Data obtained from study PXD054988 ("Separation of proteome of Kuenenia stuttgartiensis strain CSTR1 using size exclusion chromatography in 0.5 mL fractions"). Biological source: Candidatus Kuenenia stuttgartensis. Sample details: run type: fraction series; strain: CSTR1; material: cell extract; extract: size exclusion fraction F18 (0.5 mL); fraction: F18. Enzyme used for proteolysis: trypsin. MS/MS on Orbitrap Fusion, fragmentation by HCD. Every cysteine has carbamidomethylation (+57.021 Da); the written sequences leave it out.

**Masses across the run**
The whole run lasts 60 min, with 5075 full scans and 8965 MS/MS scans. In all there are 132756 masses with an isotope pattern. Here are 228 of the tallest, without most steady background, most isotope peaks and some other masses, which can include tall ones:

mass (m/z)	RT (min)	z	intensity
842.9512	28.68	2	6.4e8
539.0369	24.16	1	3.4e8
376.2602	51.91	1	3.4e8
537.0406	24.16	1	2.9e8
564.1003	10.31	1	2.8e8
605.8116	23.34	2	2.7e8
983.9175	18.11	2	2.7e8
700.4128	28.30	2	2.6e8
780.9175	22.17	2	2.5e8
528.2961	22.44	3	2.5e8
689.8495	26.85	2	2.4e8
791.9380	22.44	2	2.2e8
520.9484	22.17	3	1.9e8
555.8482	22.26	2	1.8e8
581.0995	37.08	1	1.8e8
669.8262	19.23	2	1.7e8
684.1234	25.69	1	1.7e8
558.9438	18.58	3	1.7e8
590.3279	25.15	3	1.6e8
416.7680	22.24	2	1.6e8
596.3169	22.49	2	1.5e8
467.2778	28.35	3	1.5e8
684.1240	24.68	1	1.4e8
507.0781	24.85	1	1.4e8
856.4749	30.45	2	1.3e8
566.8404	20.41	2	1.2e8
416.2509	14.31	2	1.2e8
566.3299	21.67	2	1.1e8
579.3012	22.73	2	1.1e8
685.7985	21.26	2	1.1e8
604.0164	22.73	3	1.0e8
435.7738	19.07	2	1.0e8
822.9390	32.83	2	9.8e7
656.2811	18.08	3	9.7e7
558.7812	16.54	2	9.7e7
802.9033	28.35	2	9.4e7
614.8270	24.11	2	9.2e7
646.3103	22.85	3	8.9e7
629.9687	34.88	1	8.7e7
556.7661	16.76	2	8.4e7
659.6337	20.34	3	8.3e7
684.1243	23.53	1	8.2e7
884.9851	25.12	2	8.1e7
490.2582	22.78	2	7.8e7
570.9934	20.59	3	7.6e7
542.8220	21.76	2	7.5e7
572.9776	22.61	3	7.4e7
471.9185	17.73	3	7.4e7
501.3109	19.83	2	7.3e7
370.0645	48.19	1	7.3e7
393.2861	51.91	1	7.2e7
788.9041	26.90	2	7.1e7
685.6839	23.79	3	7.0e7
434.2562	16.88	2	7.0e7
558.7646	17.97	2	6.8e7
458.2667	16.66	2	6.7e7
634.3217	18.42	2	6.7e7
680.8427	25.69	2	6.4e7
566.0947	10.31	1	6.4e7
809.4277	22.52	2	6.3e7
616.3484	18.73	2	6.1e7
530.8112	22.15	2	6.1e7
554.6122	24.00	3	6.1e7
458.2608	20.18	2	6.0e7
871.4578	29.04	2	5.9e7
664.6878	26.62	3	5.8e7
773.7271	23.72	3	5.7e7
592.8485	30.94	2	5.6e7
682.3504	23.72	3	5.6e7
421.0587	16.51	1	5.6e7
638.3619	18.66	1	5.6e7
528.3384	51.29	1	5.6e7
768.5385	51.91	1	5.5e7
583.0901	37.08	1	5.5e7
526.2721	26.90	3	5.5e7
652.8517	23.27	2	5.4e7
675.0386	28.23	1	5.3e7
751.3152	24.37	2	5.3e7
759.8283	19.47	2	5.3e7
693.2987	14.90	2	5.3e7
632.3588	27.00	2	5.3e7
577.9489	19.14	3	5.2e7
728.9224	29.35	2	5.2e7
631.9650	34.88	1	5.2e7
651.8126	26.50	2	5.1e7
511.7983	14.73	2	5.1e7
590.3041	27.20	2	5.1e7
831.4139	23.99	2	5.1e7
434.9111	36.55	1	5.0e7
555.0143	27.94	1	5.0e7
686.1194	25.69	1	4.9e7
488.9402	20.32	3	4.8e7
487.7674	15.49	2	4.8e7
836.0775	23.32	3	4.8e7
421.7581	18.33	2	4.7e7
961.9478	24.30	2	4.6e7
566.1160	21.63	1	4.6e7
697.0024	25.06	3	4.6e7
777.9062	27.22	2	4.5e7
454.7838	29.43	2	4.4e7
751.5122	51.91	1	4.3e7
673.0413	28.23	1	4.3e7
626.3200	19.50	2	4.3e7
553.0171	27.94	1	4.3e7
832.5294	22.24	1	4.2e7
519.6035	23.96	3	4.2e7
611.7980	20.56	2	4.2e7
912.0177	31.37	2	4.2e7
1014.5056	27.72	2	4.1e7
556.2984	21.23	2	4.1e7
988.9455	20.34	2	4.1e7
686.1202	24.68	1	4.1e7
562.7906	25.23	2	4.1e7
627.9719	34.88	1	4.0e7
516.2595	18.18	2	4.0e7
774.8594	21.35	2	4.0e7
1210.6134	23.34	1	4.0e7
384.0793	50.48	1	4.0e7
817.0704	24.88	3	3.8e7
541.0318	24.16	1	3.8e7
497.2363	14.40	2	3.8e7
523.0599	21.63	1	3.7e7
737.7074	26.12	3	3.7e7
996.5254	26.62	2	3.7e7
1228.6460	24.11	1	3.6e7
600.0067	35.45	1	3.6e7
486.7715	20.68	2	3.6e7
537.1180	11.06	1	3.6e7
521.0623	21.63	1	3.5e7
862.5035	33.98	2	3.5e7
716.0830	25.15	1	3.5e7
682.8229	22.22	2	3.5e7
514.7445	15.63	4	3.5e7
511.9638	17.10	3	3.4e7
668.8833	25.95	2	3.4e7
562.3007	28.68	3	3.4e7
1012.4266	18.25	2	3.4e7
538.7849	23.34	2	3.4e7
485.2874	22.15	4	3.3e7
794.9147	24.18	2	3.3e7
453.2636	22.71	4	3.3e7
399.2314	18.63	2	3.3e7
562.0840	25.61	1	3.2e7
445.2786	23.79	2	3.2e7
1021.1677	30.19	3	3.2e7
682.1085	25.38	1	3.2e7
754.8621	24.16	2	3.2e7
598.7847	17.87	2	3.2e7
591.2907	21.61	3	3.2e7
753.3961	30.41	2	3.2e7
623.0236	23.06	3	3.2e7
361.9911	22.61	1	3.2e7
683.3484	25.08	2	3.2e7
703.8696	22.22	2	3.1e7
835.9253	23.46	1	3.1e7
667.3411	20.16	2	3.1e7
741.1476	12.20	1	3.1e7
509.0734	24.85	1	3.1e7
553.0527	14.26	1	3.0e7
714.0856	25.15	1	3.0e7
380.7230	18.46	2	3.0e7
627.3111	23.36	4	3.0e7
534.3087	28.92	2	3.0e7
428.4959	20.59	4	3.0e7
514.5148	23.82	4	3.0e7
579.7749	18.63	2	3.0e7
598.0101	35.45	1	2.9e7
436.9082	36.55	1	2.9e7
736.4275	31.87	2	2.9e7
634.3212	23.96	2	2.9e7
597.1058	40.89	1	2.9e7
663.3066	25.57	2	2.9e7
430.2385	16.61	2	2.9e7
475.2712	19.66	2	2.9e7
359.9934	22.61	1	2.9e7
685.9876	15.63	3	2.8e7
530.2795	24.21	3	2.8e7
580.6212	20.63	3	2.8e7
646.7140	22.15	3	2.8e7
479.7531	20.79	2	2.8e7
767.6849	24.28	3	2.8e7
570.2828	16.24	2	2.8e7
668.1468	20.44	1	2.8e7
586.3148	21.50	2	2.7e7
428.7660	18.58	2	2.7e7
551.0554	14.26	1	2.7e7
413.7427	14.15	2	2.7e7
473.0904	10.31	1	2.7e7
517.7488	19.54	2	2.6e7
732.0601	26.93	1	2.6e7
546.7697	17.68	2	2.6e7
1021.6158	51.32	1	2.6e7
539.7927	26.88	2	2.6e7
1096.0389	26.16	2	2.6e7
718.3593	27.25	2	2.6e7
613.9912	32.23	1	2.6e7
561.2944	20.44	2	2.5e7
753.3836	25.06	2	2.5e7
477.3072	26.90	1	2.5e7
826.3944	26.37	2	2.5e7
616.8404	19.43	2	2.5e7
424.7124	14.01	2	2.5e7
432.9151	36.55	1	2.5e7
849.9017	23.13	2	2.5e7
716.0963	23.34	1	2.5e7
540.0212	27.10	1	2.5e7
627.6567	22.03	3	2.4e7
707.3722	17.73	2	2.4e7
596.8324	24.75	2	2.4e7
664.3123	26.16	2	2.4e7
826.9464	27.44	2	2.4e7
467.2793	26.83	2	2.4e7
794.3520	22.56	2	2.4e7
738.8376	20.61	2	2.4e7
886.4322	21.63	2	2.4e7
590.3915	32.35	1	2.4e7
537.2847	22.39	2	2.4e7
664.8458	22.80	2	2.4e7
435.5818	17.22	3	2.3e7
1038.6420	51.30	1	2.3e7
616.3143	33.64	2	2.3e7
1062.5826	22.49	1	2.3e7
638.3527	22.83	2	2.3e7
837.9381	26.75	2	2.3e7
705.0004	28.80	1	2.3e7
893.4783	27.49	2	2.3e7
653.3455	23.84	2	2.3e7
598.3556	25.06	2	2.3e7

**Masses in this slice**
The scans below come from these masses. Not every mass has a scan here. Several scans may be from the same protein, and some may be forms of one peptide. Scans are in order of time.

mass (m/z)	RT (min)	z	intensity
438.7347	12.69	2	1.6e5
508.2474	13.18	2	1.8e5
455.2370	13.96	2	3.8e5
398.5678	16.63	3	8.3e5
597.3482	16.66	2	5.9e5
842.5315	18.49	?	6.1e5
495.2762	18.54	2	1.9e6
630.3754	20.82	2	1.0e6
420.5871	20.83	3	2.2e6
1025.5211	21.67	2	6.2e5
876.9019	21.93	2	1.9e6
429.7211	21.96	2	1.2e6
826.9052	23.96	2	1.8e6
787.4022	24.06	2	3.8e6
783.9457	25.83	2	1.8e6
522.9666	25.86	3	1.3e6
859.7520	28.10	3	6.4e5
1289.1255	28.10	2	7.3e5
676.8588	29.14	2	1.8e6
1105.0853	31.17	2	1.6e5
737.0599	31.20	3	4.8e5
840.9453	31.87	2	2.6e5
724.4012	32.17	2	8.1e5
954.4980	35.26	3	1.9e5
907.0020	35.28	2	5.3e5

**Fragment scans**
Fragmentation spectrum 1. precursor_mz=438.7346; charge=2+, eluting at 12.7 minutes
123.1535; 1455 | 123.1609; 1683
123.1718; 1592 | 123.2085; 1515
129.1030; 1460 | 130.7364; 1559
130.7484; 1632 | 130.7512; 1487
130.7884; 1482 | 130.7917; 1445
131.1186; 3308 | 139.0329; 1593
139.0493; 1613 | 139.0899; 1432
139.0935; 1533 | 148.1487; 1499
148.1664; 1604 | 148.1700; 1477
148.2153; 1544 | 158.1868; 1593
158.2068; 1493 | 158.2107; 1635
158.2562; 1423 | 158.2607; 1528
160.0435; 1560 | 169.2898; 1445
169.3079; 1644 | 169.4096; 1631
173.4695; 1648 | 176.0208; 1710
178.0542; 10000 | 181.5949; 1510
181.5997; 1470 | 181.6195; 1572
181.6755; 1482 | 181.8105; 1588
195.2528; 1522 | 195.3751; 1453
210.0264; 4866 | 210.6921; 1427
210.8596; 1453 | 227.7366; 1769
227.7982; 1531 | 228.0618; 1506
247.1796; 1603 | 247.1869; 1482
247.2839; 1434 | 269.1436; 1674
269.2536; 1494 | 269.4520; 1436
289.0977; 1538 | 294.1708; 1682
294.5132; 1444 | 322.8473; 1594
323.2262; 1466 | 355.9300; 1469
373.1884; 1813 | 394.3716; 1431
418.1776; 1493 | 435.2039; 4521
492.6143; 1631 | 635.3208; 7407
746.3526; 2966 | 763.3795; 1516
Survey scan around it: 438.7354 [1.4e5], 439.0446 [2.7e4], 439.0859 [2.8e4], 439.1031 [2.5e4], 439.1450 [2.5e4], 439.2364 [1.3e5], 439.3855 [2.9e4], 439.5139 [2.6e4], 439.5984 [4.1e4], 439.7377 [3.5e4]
Assignments:
435.20: y3 +CQK
635.32: y5 +SI
763.38: y6 +Q
129.10: y1-H2O
418.18: y3-NH3
746.35: y6-NH3
373.19: y6-H2O(2+)
Best hit: IQSICQK
Certainty: fairly high, 95%
Source protein: Vitamin B12-dependent ribonucleotide reductase (KsCSTR_37020, A0A6G7GUE9, Kuenenia stuttgartiensis)

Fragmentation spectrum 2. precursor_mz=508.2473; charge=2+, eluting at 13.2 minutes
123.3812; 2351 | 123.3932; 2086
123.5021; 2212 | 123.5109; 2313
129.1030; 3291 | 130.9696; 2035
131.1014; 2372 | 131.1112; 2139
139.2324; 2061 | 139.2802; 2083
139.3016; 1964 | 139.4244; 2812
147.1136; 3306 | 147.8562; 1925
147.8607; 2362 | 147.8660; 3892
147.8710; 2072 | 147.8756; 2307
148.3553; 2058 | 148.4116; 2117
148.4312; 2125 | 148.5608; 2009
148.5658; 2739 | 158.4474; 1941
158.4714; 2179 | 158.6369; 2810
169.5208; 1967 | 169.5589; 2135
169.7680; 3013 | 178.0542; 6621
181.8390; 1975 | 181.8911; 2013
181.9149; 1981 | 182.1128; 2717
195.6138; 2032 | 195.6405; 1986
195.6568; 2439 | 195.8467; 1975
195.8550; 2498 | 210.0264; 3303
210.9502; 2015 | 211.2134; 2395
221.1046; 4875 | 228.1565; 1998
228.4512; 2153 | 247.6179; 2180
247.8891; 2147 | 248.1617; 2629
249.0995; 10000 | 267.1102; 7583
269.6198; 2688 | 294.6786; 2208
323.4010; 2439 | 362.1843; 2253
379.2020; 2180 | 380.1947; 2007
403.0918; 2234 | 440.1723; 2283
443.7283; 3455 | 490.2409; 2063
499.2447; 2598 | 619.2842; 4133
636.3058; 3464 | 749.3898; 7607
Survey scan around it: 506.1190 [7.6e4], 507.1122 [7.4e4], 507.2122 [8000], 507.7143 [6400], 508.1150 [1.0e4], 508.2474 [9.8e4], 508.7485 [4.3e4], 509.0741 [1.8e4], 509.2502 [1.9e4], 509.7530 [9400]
Assignments:
147.11: y1 +K
248.16: y2 +T
379.20: y3 +M
636.31: y5 +QE
749.39: y6 +I
443.73: y7(2+) +H
267.11: b2 +EH
380.19: b3 +I
129.10: y1-H2O
249.10: b2-H2O
362.18: b3-H2O
490.24: b4-H2O
619.28: b5-H2O
499.24: p-H2O(2+)
Best hit: EHIQEMTK
Certainty: high, 99%
Source protein: Uncharacterized protein (KsCSTR_47630, A0A6G7GX01, Kuenenia stuttgartiensis)

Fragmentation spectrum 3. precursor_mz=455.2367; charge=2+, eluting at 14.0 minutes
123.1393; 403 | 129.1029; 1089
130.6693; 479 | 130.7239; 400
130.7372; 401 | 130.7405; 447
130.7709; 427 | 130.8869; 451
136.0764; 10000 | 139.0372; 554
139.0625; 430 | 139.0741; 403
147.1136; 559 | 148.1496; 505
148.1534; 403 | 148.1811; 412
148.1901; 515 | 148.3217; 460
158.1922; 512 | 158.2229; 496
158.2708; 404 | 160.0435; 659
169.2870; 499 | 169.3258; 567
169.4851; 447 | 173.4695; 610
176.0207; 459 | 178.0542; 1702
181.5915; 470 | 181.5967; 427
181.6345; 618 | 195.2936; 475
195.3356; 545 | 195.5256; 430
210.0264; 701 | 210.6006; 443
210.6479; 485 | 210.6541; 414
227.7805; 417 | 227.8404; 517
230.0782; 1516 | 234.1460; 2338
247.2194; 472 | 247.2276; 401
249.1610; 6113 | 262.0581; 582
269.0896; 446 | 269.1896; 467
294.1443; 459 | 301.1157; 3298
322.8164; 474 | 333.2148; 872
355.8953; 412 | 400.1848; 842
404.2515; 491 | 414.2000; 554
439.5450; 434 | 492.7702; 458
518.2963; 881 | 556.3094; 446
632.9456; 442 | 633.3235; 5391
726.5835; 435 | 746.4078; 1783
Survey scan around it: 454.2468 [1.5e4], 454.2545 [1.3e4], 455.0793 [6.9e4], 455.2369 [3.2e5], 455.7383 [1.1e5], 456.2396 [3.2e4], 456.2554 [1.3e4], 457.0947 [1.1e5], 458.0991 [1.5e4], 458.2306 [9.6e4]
Assignments:
147.11: y1 +K
234.15: y2 +S
333.21: y3 +V
404.25: y4 +A
518.30: y5 +N
633.32: y6 +D
746.41: y7 +I
129.10: y1-H2O
249.16: a2
230.08: DN internal
301.12: DNA internal
400.18: DNAV internal
414.20: IDNA internal
136.08: immonium Y
Best hit: YIDNAVSK
Certainty: high, 99%
Source protein: Vitamin B12-dependent ribonucleotide reductase (KsCSTR_37020, A0A6G7GUE9, Kuenenia stuttgartiensis)

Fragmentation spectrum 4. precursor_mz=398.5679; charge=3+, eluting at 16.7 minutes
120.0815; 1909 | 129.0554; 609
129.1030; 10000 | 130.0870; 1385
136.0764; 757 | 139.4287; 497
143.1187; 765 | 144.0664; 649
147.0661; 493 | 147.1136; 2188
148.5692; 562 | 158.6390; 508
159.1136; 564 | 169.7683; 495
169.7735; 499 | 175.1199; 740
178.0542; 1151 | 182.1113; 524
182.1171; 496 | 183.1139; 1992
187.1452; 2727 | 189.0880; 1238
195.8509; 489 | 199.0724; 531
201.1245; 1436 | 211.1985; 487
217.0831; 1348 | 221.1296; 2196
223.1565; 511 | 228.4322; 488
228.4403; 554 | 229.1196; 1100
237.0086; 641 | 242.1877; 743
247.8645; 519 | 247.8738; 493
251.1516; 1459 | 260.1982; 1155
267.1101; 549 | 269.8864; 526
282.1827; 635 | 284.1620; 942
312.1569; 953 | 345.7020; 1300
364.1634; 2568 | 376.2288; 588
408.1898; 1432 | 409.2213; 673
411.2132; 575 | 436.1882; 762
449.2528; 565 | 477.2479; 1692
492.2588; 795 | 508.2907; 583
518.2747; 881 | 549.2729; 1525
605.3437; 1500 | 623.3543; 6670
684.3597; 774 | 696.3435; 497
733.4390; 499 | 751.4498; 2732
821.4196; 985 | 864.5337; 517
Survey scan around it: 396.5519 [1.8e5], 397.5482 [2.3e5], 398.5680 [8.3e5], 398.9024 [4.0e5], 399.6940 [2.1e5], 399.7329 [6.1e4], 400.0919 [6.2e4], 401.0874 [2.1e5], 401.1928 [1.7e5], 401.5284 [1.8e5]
Assignments:
147.11: y1 +K
260.20: y2 +L
623.35: y5 +PEH
751.45: y6 +K
376.23: y6(2+)
864.53: y7 +I
229.12: b2 +ID
129.10: y1-H2O
130.09: y1-NH3
242.19: y2-H2O
508.29: y4-H2O
605.34: y5-H2O
733.44: y6-H2O
312.16: b3-H2O
201.12: a2
364.16: PEH internal
477.25: PEHL internal
492.26: KPEH internal
Best hit: IDTIKPEHLK
Certainty: high, 99%
Source protein: Uncharacterized protein (KsCSTR_47630, A0A6G7GX01, Kuenenia stuttgartiensis)

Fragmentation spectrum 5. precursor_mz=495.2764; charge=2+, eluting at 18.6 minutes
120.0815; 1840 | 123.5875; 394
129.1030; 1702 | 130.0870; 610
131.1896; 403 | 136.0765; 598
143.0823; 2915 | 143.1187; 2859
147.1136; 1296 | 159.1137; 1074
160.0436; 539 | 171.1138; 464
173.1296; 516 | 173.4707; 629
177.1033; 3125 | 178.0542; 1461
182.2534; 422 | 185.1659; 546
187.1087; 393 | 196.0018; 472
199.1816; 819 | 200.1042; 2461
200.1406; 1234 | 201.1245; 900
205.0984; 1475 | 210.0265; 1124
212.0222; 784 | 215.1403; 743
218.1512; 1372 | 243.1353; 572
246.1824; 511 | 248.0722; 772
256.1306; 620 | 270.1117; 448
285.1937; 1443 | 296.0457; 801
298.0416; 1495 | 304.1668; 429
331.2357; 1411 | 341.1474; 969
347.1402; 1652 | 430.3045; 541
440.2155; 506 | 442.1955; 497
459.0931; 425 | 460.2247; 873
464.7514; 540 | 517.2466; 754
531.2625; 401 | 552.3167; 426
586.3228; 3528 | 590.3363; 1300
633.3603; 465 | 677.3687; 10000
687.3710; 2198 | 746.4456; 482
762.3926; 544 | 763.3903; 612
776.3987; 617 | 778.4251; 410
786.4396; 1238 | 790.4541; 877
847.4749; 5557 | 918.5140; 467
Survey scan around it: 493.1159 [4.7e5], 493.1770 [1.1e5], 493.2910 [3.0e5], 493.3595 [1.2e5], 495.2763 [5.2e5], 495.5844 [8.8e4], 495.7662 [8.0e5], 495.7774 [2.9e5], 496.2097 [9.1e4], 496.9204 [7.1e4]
Assignments:
147.11: y1 +K
218.15: y2 +A
331.24: y3 +I
430.30: y4 +V
590.34: y5 +C
677.37: y6 +S
790.45: y7 +I
847.47: y8 +G
918.51: y9 +A
143.08: b2 +AA
200.10: b3 +G
129.10: y1-H2O
130.09: y1-NH3
200.14: y2-H2O
201.12: y2-NH3
347.14: SCV internal
460.22: ISCV internal
Best hit: AAGISCVIAK
Certainty: high, 99%
Source protein: 3-isopropylmalate dehydratase small subunit (leuD, Q1Q105, Kuenenia stuttgartiensis)
Likely also present: GFVTPQDVK, 2+, precursor 495.77. Ions: b2 205.10, y2 246.18, b3 304.17, y5 586.32, y6 687.37, y7 786.44

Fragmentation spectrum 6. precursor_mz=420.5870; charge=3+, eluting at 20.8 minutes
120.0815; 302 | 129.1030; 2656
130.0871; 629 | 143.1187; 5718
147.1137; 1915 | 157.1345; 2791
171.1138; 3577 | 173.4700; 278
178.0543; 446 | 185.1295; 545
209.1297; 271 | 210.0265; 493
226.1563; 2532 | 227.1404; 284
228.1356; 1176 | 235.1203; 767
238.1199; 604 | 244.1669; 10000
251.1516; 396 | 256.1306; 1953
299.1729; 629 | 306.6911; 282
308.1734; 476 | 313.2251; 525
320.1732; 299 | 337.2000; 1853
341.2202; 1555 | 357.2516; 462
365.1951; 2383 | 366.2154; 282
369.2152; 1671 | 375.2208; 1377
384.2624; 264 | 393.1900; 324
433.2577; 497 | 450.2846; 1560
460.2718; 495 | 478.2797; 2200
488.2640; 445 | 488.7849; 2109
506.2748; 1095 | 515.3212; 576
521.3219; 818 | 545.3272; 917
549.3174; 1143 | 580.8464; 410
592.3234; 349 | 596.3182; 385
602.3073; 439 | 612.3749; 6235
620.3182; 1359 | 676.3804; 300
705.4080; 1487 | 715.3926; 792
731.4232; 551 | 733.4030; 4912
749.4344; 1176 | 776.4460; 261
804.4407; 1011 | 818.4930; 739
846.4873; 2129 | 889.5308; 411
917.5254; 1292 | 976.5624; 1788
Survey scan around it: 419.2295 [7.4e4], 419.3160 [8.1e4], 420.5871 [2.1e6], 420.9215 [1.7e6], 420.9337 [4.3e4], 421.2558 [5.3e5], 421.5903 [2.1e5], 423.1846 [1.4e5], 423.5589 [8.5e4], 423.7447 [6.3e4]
Assignments:
147.11: y1 +K
244.17: y2 +P
357.25: y3 +L
515.32: y5 +SA
612.37: y6 +P
306.69: y6(2+)
749.43: y7 +H
375.22: y7(2+)
460.27: y9(2+) +GL
976.56: y10 +G
488.78: y10(2+)
545.33: y11(2+) +I
580.85: y12(2+) +A
171.11: b2 +VA
341.22: b4 +IG
129.10: y1-H2O
130.09: y1-NH3
226.16: y2-H2O
227.14: y2-NH3
731.42: y7-H2O
366.22: y7-H2O(2+)
143.12: a2
313.23: a4
157.13: AI-CO internal
185.13: AI internal
228.14: IGG internal
235.12: HP internal
238.12: PSA-H2O internal
251.15: LH internal
256.13: PSA internal
299.17: AIGG internal
308.17: GLH internal
365.20: GGLH internal
369.22: PSAL internal
393.19: HPSA internal
Best hit: VAIGGLHPSALPK
Certainty: high, 99%
Source protein: Uncharacterized protein (KsCSTR_47630, A0A6G7GX01, Kuenenia stuttgartiensis)

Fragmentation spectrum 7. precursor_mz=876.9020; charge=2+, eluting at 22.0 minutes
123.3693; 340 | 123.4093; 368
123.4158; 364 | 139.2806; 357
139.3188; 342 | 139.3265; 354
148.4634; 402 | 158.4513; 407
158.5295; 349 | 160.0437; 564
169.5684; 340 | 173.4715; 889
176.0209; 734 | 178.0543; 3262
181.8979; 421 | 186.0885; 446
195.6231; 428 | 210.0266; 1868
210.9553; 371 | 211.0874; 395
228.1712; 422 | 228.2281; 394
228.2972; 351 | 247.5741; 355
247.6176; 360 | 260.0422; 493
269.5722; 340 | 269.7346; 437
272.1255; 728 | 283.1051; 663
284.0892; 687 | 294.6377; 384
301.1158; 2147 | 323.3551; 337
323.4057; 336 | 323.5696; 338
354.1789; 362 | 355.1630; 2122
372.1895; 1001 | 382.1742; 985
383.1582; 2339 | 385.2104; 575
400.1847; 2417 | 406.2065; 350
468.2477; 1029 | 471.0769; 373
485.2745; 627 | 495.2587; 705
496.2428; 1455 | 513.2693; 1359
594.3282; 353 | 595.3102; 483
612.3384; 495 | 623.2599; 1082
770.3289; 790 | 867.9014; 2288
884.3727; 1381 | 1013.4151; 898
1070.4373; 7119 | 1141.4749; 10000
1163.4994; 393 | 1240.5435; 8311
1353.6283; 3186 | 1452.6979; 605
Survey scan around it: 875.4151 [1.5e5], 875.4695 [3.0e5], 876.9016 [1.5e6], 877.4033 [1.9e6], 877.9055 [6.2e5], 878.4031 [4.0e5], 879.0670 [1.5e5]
Assignments:
406.21: y4
623.26: y6 +GC
770.33: y7 +F
884.37: y8 +N
1013.42: y9 +E
1070.44: y10 +G
1141.47: y11 +A
1240.54: y12 +V
1353.63: y13 +I
1452.70: y14 +V
186.09: b2 +QG
301.12: b3 +D
400.18: b4 +V
513.27: b5 +I
612.34: b6 +V
283.11: b3-H2O
284.09: b3-NH3
382.17: b4-H2O
383.16: b4-NH3
495.26: b5-H2O
496.24: b5-NH3
594.33: b6-H2O
595.31: b6-NH3
372.19: a4
485.27: a5
867.90: p-H2O(2+)
272.13: GDV internal
385.21: GDVI internal
Best hit: QGDVIVAGENFGCGSSR
Certainty: high, 99%
Source protein: 3-isopropylmalate dehydratase small subunit (leuD, Q1Q105, Kuenenia stuttgartiensis)

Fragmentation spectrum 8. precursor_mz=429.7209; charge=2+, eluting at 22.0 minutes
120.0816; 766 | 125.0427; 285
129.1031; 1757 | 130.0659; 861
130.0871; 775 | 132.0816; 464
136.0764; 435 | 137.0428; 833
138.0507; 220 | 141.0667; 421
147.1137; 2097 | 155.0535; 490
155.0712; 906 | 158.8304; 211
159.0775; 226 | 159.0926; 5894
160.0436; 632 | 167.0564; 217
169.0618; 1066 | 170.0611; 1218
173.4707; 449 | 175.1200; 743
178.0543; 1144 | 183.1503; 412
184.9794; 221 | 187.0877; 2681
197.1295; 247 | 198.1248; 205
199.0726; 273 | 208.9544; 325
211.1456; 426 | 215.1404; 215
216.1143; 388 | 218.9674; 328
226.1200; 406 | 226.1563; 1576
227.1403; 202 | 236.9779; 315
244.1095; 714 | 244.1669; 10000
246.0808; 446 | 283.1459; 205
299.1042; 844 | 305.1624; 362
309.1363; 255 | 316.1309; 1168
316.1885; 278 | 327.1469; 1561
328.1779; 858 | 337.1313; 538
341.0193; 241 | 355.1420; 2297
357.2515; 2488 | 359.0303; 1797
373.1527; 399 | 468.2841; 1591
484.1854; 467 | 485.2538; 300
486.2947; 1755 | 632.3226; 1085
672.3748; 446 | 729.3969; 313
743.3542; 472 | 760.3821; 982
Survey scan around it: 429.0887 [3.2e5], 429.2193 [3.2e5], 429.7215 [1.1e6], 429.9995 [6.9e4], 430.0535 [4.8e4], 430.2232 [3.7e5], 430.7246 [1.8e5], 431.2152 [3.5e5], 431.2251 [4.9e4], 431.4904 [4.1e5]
Assignments:
147.11: y1 +K
244.17: y2 +P
357.25: y3 +L
486.29: y4 +E
672.37: y5 +W
729.40: y6 +G
373.15: b3 +EGW
129.10: y1-H2O
130.09: y1-NH3
226.16: y2-H2O
227.14: y2-NH3
468.28: y4-H2O
328.18: y5-NH3(2+)
169.06: b2-H2O
355.14: b3-H2O
484.19: b4-H2O
159.08: a2
183.15: LP-CO internal
211.15: LP internal
216.11: GW-CO internal
244.11: GW internal
316.13: WE internal
159.09: immonium W
Best hit: EGWELPK
Certainty: high, 99%
Source protein: Uncharacterized protein (KsCSTR_47630, A0A6G7GX01, Kuenenia stuttgartiensis)

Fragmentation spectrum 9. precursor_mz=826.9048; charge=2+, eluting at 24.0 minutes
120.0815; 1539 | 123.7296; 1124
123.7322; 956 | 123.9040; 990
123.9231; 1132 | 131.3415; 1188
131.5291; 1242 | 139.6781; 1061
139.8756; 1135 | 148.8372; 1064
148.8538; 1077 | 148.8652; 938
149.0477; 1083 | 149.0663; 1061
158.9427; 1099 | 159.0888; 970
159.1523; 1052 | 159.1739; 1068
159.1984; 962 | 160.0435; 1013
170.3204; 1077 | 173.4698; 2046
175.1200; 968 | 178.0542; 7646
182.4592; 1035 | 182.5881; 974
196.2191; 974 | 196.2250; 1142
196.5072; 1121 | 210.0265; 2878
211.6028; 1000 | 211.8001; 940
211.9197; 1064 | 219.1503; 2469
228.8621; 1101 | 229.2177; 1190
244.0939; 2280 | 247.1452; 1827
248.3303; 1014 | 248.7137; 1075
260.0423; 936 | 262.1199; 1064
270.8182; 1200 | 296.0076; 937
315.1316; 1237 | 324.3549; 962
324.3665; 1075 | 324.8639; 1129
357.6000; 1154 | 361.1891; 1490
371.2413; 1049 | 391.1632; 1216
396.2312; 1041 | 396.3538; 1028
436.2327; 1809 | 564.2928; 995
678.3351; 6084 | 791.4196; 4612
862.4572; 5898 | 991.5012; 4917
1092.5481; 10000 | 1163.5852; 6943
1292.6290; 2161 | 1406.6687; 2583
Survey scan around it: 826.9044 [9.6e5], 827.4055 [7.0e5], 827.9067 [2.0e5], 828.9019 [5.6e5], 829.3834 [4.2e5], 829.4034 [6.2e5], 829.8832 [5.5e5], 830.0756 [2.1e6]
Assignments:
175.12: y1 +R
436.23: y4 +GGF
564.29: y5 +Q
678.34: y6 +N
791.42: y7 +I
862.46: y8 +A
991.50: y9 +E
1092.55: y10 +T
1163.59: y11 +A
1292.63: y12 +E
1406.67: y13 +N
247.15: b2 +VF
361.19: b3 +N
219.15: a2
244.09: NE internal
262.12: FN internal
315.13: NEA internal
391.16: FNE internal
120.08: immonium F
Best hit: VFNEATEAINQGGFR
Certainty: high, 99%
Source protein: Vitamin B12-dependent ribonucleotide reductase (KsCSTR_37020, A0A6G7GUE9, Kuenenia stuttgartiensis)

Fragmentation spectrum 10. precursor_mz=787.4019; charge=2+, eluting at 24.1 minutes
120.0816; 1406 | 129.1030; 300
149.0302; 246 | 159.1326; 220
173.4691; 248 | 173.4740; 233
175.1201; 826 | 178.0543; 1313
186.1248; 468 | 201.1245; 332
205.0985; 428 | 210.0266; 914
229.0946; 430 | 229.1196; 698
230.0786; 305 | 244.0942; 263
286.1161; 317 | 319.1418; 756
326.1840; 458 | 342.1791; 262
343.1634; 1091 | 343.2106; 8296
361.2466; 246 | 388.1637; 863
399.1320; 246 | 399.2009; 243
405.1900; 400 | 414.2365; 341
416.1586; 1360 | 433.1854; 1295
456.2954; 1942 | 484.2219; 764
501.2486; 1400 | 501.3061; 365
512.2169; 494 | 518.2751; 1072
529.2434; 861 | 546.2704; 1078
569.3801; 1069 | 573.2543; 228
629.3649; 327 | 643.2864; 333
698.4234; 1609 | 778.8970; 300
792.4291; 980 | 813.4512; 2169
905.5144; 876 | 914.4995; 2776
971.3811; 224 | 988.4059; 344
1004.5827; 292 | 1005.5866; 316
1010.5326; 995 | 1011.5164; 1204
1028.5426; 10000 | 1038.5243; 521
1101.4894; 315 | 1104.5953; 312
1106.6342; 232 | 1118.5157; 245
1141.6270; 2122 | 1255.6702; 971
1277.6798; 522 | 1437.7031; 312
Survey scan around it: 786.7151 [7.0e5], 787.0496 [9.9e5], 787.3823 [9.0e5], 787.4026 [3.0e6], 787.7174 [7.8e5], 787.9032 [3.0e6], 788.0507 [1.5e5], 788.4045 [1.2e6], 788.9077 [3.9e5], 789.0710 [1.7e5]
Assignments:
175.12: y1 +R
343.21: y3 +PA
456.30: y4 +I
569.38: y5 +I
698.42: y6 +E
813.45: y7 +D
914.50: y8 +T
1028.54: y9 +N
1141.63: y10 +I
1255.67: y11 +N
205.10: b2 +FG
319.14: b3 +N
433.19: b4 +N
546.27: b5 +I
1118.52: b10
326.18: y3-NH3
1010.53: y9-H2O
1011.52: y9-NH3
416.16: b4-NH3
529.24: b5-NH3
643.29: b6-NH3
988.41: b9-NH3
1101.49: b10-NH3
405.19: a4
518.28: a5
778.90: p-NH3(2+)
229.09: NN internal
286.12: GNN internal
342.18: NNI internal
399.20: GNNI internal
120.08: immonium F
Best hit: FGNNINTDEIIPAR
Certainty: high, 99%
Source protein: 3-isopropylmalate dehydratase small subunit (leuD, Q1Q105, Kuenenia stuttgartiensis)

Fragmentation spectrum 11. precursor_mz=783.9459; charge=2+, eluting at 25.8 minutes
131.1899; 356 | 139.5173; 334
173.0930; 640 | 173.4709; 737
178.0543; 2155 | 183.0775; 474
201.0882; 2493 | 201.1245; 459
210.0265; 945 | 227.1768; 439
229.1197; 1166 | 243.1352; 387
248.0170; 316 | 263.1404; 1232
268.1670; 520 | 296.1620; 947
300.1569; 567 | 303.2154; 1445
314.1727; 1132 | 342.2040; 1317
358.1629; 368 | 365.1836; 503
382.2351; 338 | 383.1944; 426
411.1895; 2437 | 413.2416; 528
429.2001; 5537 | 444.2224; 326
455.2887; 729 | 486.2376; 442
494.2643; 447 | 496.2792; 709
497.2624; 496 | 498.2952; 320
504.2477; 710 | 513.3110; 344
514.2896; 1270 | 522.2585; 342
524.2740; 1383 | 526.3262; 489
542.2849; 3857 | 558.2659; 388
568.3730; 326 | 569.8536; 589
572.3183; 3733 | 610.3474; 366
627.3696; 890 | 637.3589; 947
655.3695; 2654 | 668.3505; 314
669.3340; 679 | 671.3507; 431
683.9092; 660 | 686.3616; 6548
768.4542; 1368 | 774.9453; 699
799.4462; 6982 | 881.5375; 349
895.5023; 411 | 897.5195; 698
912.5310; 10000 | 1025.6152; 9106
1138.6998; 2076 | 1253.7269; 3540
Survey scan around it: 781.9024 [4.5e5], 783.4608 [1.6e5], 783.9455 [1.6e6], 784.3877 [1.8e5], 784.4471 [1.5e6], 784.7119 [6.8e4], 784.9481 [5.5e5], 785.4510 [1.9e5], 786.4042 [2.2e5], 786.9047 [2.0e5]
Assignments:
303.22: y2 +RK
572.32: y5 +PGD
686.36: y6 +N
799.45: y7 +I
912.53: y8 +L
1025.62: y9 +I
513.31: y9(2+)
1138.70: y10 +I
569.85: y10(2+)
1253.73: y11 +D
627.37: y11(2+)
683.91: y12(2+) +I
201.09: b2 +EA
314.17: b3 +I
429.20: b4 +D
542.28: b5 +I
655.37: b6 +I
768.45: b7 +L
881.54: b8 +I
668.35: y6-H2O
669.33: y6-NH3
895.50: y8-NH3
183.08: b2-H2O
296.16: b3-H2O
411.19: b4-H2O
524.27: b5-H2O
637.36: b6-H2O
173.09: a2
514.29: a5
774.95: p-H2O(2+)
201.12: ID-CO internal
227.18: II internal
229.12: ID internal
300.16: AID internal
342.20: IDI internal
413.24: AIDI internal
455.29: IDII internal
Best hit: EAIDIILINPGDRK
Certainty: high, 99%
Source protein: Uncharacterized protein (KsCSTR_47630, A0A6G7GX01, Kuenenia stuttgartiensis)

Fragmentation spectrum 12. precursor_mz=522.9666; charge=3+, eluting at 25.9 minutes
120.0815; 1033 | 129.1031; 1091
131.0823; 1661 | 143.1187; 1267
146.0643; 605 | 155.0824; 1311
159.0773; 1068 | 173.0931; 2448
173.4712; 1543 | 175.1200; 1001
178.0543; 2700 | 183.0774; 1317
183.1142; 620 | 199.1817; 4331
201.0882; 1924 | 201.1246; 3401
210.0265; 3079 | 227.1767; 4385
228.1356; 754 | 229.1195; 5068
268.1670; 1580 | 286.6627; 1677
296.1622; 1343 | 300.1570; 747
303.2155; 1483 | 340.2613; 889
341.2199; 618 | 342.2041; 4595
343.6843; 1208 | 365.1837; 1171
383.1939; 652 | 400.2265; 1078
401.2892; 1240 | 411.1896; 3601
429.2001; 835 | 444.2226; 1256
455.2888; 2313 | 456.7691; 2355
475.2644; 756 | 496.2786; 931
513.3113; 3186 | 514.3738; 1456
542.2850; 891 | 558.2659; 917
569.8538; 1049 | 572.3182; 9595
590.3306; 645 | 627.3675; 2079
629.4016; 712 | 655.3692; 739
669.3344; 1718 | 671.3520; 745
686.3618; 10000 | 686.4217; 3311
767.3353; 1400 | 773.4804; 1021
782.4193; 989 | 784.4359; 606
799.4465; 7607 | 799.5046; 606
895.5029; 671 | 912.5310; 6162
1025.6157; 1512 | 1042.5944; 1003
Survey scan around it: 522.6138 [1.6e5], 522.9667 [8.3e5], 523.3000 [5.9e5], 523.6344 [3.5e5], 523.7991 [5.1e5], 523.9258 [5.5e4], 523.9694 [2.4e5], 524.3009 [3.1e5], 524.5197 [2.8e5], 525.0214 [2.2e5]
Same neutral mass as scan 11, in a different charge state and at about the same time. Shared peaks include scan 11's y5, y6, y7, y8, y9, y9(2+), y10(2+) and y11(2+).
Assignments:
303.22: y2 +RK
475.26: y4 +GD
572.32: y5 +P
286.66: y5(2+)
686.36: y6 +N
343.68: y6(2+)
799.45: y7 +I
400.23: y7(2+)
912.53: y8 +L
456.77: y8(2+)
1025.62: y9 +I
513.31: y9(2+)
569.85: y10(2+) +I
627.37: y11(2+) +D
201.09: b2 +EA
429.20: b4 +ID
542.29: b5 +I
655.37: b6 +I
129.10: y1-H2O
669.33: y6-NH3
782.42: y7-NH3
895.50: y8-NH3
183.08: b2-H2O
296.16: b3-H2O
411.19: b4-H2O
173.09: a2
155.08: PG internal
199.18: II-CO internal
201.12: ID-CO internal
227.18: II internal
228.14: IN internal
229.12: ID internal
300.16: AID internal
340.26: IIL internal
341.22: LIN internal
342.20: IDI internal
455.29: IDII internal
Best hit: EAIDIILINPGDRK
Certainty: high, 99%
Source protein: Uncharacterized protein (KsCSTR_47630, A0A6G7GX01, Kuenenia stuttgartiensis)

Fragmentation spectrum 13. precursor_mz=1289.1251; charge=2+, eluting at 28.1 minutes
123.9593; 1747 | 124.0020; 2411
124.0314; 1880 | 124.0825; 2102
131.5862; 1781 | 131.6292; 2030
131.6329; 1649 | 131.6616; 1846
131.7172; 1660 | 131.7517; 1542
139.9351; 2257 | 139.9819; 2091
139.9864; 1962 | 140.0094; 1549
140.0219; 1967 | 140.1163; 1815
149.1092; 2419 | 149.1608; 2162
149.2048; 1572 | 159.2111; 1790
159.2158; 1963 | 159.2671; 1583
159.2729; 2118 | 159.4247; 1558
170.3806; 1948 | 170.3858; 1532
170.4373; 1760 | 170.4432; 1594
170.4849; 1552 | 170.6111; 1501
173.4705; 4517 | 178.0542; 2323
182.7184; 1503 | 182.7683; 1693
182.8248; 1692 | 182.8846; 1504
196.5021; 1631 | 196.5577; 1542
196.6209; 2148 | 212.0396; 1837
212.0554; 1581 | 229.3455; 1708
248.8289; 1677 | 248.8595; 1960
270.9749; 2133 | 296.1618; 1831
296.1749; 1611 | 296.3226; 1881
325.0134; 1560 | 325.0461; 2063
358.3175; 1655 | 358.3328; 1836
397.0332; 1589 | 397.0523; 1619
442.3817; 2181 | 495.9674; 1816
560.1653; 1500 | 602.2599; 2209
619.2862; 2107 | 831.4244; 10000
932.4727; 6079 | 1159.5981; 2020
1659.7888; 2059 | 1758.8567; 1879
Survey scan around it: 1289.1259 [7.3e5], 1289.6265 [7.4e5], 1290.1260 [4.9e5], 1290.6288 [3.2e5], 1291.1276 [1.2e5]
Assignments:
831.42: y7
932.47: y8 +T
1159.60: y10 +NI
1659.79: y15
1758.86: y16 +V
619.29: b6
602.26: b6-NH3
Best hit: NSGFNVSIVDANAENITPEETSLR
Certainty: fairly high, 90%
Source protein: Uncharacterized protein (KsCSTR_47630, A0A6G7GX01, Kuenenia stuttgartiensis)

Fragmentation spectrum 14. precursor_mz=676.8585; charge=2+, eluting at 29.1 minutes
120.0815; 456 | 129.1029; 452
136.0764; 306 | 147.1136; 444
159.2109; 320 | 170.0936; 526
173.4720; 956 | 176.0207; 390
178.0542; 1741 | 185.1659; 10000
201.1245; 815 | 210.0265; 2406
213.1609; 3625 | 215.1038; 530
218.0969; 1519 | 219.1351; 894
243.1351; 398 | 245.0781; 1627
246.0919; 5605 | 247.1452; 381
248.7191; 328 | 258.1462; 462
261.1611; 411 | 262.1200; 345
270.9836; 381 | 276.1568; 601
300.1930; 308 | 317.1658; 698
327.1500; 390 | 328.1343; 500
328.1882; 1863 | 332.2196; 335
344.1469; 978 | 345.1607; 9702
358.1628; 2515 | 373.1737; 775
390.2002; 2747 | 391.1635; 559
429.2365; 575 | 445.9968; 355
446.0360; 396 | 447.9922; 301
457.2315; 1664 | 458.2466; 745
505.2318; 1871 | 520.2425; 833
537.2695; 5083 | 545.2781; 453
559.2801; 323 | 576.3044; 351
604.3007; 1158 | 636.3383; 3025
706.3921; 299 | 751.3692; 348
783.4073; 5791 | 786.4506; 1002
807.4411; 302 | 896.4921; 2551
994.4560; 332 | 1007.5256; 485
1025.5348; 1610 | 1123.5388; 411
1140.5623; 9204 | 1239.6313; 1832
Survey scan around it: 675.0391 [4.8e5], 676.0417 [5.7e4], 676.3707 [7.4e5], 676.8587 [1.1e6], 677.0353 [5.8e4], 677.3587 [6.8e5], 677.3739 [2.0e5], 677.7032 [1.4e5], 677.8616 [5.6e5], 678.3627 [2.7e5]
Assignments:
147.11: y1 +K
276.16: y2 +E
390.20: y3 +N
537.27: y4 +F
636.34: y5 +V
783.41: y6 +F
896.49: y7 +L
1025.53: y8 +E
1140.56: y9 +D
1239.63: y10 +V
213.16: b2 +IV
328.19: b3 +D
457.23: b4 +E
129.10: y1-H2O
258.15: y2-H2O
373.17: y3-NH3
520.24: y4-NH3
1007.53: y8-H2O
1123.54: y9-NH3
185.17: a2
300.19: a3
429.24: a4
215.10: VD internal
243.14: EL internal
245.08: DE internal
247.15: FV internal
261.16: LF internal
262.12: FN internal
344.15: VDE internal
358.16: DEL internal
391.16: FNE internal
505.23: DELF internal
120.08: immonium F
Best hit: IVDELFVFNEK
Certainty: high, 99%
Source protein: Uncharacterized protein (KsCSTR_47630, A0A6G7GX01, Kuenenia stuttgartiensis)

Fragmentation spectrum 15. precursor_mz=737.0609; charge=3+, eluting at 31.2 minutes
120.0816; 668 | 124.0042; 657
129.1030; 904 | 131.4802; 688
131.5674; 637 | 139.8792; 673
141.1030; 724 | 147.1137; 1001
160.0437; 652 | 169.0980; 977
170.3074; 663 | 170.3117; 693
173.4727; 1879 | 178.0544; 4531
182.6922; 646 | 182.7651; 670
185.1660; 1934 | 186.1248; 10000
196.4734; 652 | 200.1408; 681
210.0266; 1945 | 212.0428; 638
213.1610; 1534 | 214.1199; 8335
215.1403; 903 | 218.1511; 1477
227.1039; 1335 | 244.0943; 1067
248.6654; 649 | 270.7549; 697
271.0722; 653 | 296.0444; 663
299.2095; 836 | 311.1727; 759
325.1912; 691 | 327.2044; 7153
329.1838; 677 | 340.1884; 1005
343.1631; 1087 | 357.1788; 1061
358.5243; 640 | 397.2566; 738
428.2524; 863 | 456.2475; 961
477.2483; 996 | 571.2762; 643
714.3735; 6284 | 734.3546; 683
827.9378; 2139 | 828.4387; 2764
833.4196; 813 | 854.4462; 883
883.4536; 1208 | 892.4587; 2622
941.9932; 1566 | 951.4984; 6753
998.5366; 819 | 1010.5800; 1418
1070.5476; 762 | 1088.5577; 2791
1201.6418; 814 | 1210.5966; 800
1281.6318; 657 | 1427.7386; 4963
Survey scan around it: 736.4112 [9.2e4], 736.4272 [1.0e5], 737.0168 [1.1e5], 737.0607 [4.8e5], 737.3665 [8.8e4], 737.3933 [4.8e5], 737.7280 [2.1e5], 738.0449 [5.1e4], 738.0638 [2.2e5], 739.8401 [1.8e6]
Assignments:
147.11: y1 +K
218.15: y2 +A
854.45: y7
951.50: y8 +P
1088.56: y9 +H
1201.64: y10 +I
1427.74: y12 +PE
714.37: y12(2+)
827.94: y15(2+) +GGL
892.46: y16(2+) +E
941.99: y17(2+) +V
998.54: y18(2+) +L
214.12: b2 +NV
327.20: b3 +L
129.10: y1-H2O
200.14: y2-H2O
1070.55: y9-H2O
883.45: y16-H2O(2+)
186.12: a2
299.21: a3
185.17: VL-CO internal
213.16: VL internal
227.10: PE internal
244.09: EN internal
325.19: GGLP internal
340.19: LPE internal
343.16: ENV internal
357.18: EGGL internal
477.25: PEIH internal
734.35: PFFENV internal
120.08: immonium F
828.44: y15(2+) 13C
Best hit: NVLVEGGLPEIHPFFENVAK
Certainty: high, 99%
Source protein: Vitamin B12-dependent ribonucleotide reductase (KsCSTR_37020, A0A6G7GUE9, Kuenenia stuttgartiensis)

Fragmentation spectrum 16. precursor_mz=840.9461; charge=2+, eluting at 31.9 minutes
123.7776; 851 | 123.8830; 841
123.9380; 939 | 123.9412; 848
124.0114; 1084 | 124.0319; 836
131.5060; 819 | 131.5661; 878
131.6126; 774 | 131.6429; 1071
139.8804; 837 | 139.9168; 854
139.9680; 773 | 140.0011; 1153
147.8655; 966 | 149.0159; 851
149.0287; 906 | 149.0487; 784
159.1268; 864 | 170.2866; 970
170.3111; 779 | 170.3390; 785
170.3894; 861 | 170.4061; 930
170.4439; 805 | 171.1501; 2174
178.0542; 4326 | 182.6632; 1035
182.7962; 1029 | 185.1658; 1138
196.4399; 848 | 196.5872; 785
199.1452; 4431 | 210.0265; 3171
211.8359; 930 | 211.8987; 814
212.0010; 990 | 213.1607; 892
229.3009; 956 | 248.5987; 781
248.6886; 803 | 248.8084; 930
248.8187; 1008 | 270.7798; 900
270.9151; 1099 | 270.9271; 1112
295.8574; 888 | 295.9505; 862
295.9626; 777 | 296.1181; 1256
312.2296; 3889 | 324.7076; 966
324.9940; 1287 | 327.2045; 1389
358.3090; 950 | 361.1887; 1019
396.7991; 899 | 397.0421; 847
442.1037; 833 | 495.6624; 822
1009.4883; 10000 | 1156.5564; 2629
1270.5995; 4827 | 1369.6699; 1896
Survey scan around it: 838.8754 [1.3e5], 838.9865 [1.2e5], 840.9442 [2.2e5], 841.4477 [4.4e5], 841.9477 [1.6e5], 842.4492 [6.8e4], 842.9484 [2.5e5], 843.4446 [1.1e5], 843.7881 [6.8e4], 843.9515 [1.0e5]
Assignments:
1009.49: y9
1156.56: y10 +F
1270.60: y11 +N
1369.67: y12 +V
199.15: b2 +VV
312.23: b3 +L
171.15: a2
327.20: LVN internal
361.19: VNF internal
Best hit: VVLVNFPFDDLSTSK
Certainty: fairly high, 90%
Source protein: PemK-like protein (KsCSTR_39420, Q1PUJ4, Kuenenia stuttgartiensis)

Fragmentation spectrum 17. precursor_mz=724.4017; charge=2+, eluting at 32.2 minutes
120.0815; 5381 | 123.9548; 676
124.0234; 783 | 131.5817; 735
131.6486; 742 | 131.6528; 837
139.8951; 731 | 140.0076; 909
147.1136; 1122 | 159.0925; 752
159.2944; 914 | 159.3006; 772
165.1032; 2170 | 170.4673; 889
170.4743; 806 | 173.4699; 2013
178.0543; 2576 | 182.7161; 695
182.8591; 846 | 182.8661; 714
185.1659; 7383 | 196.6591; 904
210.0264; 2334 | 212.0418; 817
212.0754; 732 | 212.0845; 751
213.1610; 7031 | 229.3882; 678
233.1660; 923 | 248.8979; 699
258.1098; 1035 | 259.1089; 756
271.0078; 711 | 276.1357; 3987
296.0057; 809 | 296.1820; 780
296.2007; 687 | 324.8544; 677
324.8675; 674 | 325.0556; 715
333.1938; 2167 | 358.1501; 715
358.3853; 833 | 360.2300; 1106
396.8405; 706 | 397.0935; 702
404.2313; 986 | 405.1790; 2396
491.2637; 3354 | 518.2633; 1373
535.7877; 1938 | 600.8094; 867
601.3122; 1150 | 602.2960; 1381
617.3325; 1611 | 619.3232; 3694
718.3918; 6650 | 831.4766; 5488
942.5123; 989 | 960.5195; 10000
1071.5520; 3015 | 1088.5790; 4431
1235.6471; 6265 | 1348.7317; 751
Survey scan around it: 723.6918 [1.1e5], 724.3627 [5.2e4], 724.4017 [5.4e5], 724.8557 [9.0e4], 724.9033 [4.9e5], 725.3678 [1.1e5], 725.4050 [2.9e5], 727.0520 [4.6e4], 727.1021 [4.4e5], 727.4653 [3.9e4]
Assignments:
147.11: y1 +K
333.19: y2 +W
404.23: y3 +A
491.26: y4 +S
619.32: y5 +Q
718.39: y6 +V
831.48: y7 +I
960.52: y8 +E
1088.58: y9 +Q
1235.65: y10 +F
1348.73: y11 +L
213.16: b2 +VL
360.23: b3 +F
617.33: b5 +QE
601.31: y5-H2O
602.30: y5-NH3
942.51: y8-H2O
1071.55: y9-NH3
535.79: y9-H2O(2+)
185.17: a2
258.11: QE internal
276.14: FQ internal
405.18: FQE internal
518.26: LFQE internal
120.08: immonium F
159.09: immonium W
Best hit: VLFQEIVQSAWK
Certainty: high, 99%
Source protein: Vitamin B12-dependent ribonucleotide reductase (KsCSTR_37020, A0A6G7GUE9, Kuenenia stuttgartiensis)

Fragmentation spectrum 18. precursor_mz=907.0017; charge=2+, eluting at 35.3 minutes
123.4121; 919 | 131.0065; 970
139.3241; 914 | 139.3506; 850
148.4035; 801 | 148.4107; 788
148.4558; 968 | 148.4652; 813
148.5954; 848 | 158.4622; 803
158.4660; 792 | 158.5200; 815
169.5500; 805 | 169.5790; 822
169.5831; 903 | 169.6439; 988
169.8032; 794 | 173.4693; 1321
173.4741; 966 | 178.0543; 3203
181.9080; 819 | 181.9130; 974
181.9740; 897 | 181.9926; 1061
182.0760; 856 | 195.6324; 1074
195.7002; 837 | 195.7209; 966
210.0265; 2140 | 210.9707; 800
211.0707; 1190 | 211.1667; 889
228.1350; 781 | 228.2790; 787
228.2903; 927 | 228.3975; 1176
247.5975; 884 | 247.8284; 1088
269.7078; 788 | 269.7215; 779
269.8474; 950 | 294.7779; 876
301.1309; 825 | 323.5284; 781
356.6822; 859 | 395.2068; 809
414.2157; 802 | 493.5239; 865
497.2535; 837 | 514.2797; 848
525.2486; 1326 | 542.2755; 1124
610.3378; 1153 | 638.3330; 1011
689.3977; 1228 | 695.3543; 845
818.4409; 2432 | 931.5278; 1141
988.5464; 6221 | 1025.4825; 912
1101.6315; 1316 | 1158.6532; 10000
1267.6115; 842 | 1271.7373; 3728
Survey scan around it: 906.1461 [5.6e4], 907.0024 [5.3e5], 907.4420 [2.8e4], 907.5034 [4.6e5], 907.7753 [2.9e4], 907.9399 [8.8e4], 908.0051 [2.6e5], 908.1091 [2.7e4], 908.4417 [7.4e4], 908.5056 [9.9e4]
Assignments:
689.40: y7
818.44: y8 +E
931.53: y9 +I
988.55: y10 +G
1101.63: y11 +L
1158.65: y12 +G
1271.74: y13 +L
542.28: b5
525.25: b5-NH3
638.33: b6-NH3
695.35: b7-NH3
514.28: a5
228.14: GLG internal
414.22: INW internal
Best hit: AGINWLGLGIESASAVVR
Certainty: fairly high, 90%
Source protein: Uncharacterized protein (KsCSTR_47630, A0A6G7GX01, Kuenenia stuttgartiensis)

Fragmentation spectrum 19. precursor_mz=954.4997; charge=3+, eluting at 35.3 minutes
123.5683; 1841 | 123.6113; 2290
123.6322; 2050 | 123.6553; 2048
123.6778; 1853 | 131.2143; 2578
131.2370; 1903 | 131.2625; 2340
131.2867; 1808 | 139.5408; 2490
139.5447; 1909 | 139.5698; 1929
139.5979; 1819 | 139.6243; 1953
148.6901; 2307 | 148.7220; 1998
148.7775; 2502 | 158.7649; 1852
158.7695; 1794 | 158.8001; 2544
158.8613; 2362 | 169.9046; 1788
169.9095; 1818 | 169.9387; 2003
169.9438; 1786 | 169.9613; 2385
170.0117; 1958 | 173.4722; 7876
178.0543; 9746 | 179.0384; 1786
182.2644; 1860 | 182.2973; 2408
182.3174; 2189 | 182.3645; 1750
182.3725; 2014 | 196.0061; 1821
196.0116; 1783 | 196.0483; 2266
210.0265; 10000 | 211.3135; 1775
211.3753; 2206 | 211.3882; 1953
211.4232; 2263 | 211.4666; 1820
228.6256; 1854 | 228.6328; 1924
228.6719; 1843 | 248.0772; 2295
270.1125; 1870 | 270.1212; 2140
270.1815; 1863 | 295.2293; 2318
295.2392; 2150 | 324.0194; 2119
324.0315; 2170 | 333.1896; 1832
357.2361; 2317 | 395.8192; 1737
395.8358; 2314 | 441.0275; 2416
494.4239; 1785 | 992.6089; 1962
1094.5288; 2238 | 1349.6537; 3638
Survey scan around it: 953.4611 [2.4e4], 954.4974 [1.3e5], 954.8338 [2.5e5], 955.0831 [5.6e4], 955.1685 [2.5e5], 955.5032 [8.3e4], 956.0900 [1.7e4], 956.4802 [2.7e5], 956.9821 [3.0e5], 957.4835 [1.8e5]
Assignments:
333.19: y3 +TGR
1094.53: y10
1349.65: y13 +PSA
992.61: b10
Best hit: SLNPLLAAVIVYGSNPSASTQNMTVTGR
Certainty: low, 40%
Not ruled out: other (low, 60%)
Source protein: Uncharacterized protein (KsCSTR_47630, A0A6G7GX01, Kuenenia stuttgartiensis), if the peptide is right

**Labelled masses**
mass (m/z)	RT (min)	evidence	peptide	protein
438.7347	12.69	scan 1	IQSICQK	Vitamin B12-dependent ribonucleotide reductase (A0A6G7GUE9)
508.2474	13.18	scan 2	EHIQEMTK	Uncharacterized protein (A0A6G7GX01)
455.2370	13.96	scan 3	YIDNAVSK	Vitamin B12-dependent ribonucleotide reductase (A0A6G7GUE9)
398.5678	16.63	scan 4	IDTIKPEHLK	Uncharacterized protein (A0A6G7GX01)
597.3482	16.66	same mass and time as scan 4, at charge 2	IDTIKPEHLK	Uncharacterized protein (A0A6G7GX01)
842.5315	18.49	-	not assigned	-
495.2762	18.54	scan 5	AAGISCVIAK	leuD
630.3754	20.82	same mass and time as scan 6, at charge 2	VAIGGLHPSALPK	Uncharacterized protein (A0A6G7GX01)
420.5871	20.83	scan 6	VAIGGLHPSALPK	Uncharacterized protein (A0A6G7GX01)
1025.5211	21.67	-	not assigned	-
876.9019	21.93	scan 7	QGDVIVAGENFGCGSSR	leuD
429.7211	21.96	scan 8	EGWELPK	Uncharacterized protein (A0A6G7GX01)
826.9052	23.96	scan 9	VFNEATEAINQGGFR	Vitamin B12-dependent ribonucleotide reductase (A0A6G7GUE9)
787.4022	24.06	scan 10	FGNNINTDEIIPAR	leuD
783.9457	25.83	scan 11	EAIDIILINPGDRK	Uncharacterized protein (A0A6G7GX01)
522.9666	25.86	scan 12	EAIDIILINPGDRK	Uncharacterized protein (A0A6G7GX01)
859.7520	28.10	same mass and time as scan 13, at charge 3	NSGFNVSIVDANAENITPEETSLR	Uncharacterized protein (A0A6G7GX01)
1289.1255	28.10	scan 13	NSGFNVSIVDANAENITPEETSLR	Uncharacterized protein (A0A6G7GX01)
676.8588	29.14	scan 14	IVDELFVFNEK	Uncharacterized protein (A0A6G7GX01)
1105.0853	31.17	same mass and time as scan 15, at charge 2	NVLVEGGLPEIHPFFENVAK	Vitamin B12-dependent ribonucleotide reductase (A0A6G7GUE9)
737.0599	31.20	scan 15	NVLVEGGLPEIHPFFENVAK	Vitamin B12-dependent ribonucleotide reductase (A0A6G7GUE9)
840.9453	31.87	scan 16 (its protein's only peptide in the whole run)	VVLVNFPFDDLSTSK	PemK-like protein (Q1PUJ4) (rests on one peptide)
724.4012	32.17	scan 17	VLFQEIVQSAWK	Vitamin B12-dependent ribonucleotide reductase (A0A6G7GUE9)
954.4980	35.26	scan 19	SLNPLLAAVIVYGSNPSASTQNMTVTGR (only a guess)	Uncharacterized protein (A0A6G7GX01), if the peptide is right
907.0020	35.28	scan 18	AGINWLGLGIESASAVVR	Uncharacterized protein (A0A6G7GX01)

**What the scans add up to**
- Scans 1, 3, 9, 15 and 17: 5 peptides of Vitamin B12-dependent ribonucleotide reductase (KsCSTR_37020, A0A6G7GUE9, Kuenenia stuttgartiensis). These scans cover residues 152-166, 235-246, 450-469 and 516-530 of its 589 residues.
- Scans 2, 4, 6, 8, 11, 12, 13, 14 and 18: 8 peptides of Uncharacterized protein (KsCSTR_47630, A0A6G7GX01, Kuenenia stuttgartiensis). These scans cover residues 4-17, 45-68, 111-123, 270-280, 304-313, 318-335, 412-418 and 474-481 of its 491 residues. Scan 19 may belong here too.
- Scans 5, 7 and 10: 3 peptides of 3-isopropylmalate dehydratase small subunit (leuD, Q1Q105, Kuenenia stuttgartiensis). These scans cover residues 8-21, 49-65 and 74-83 of its 162 residues.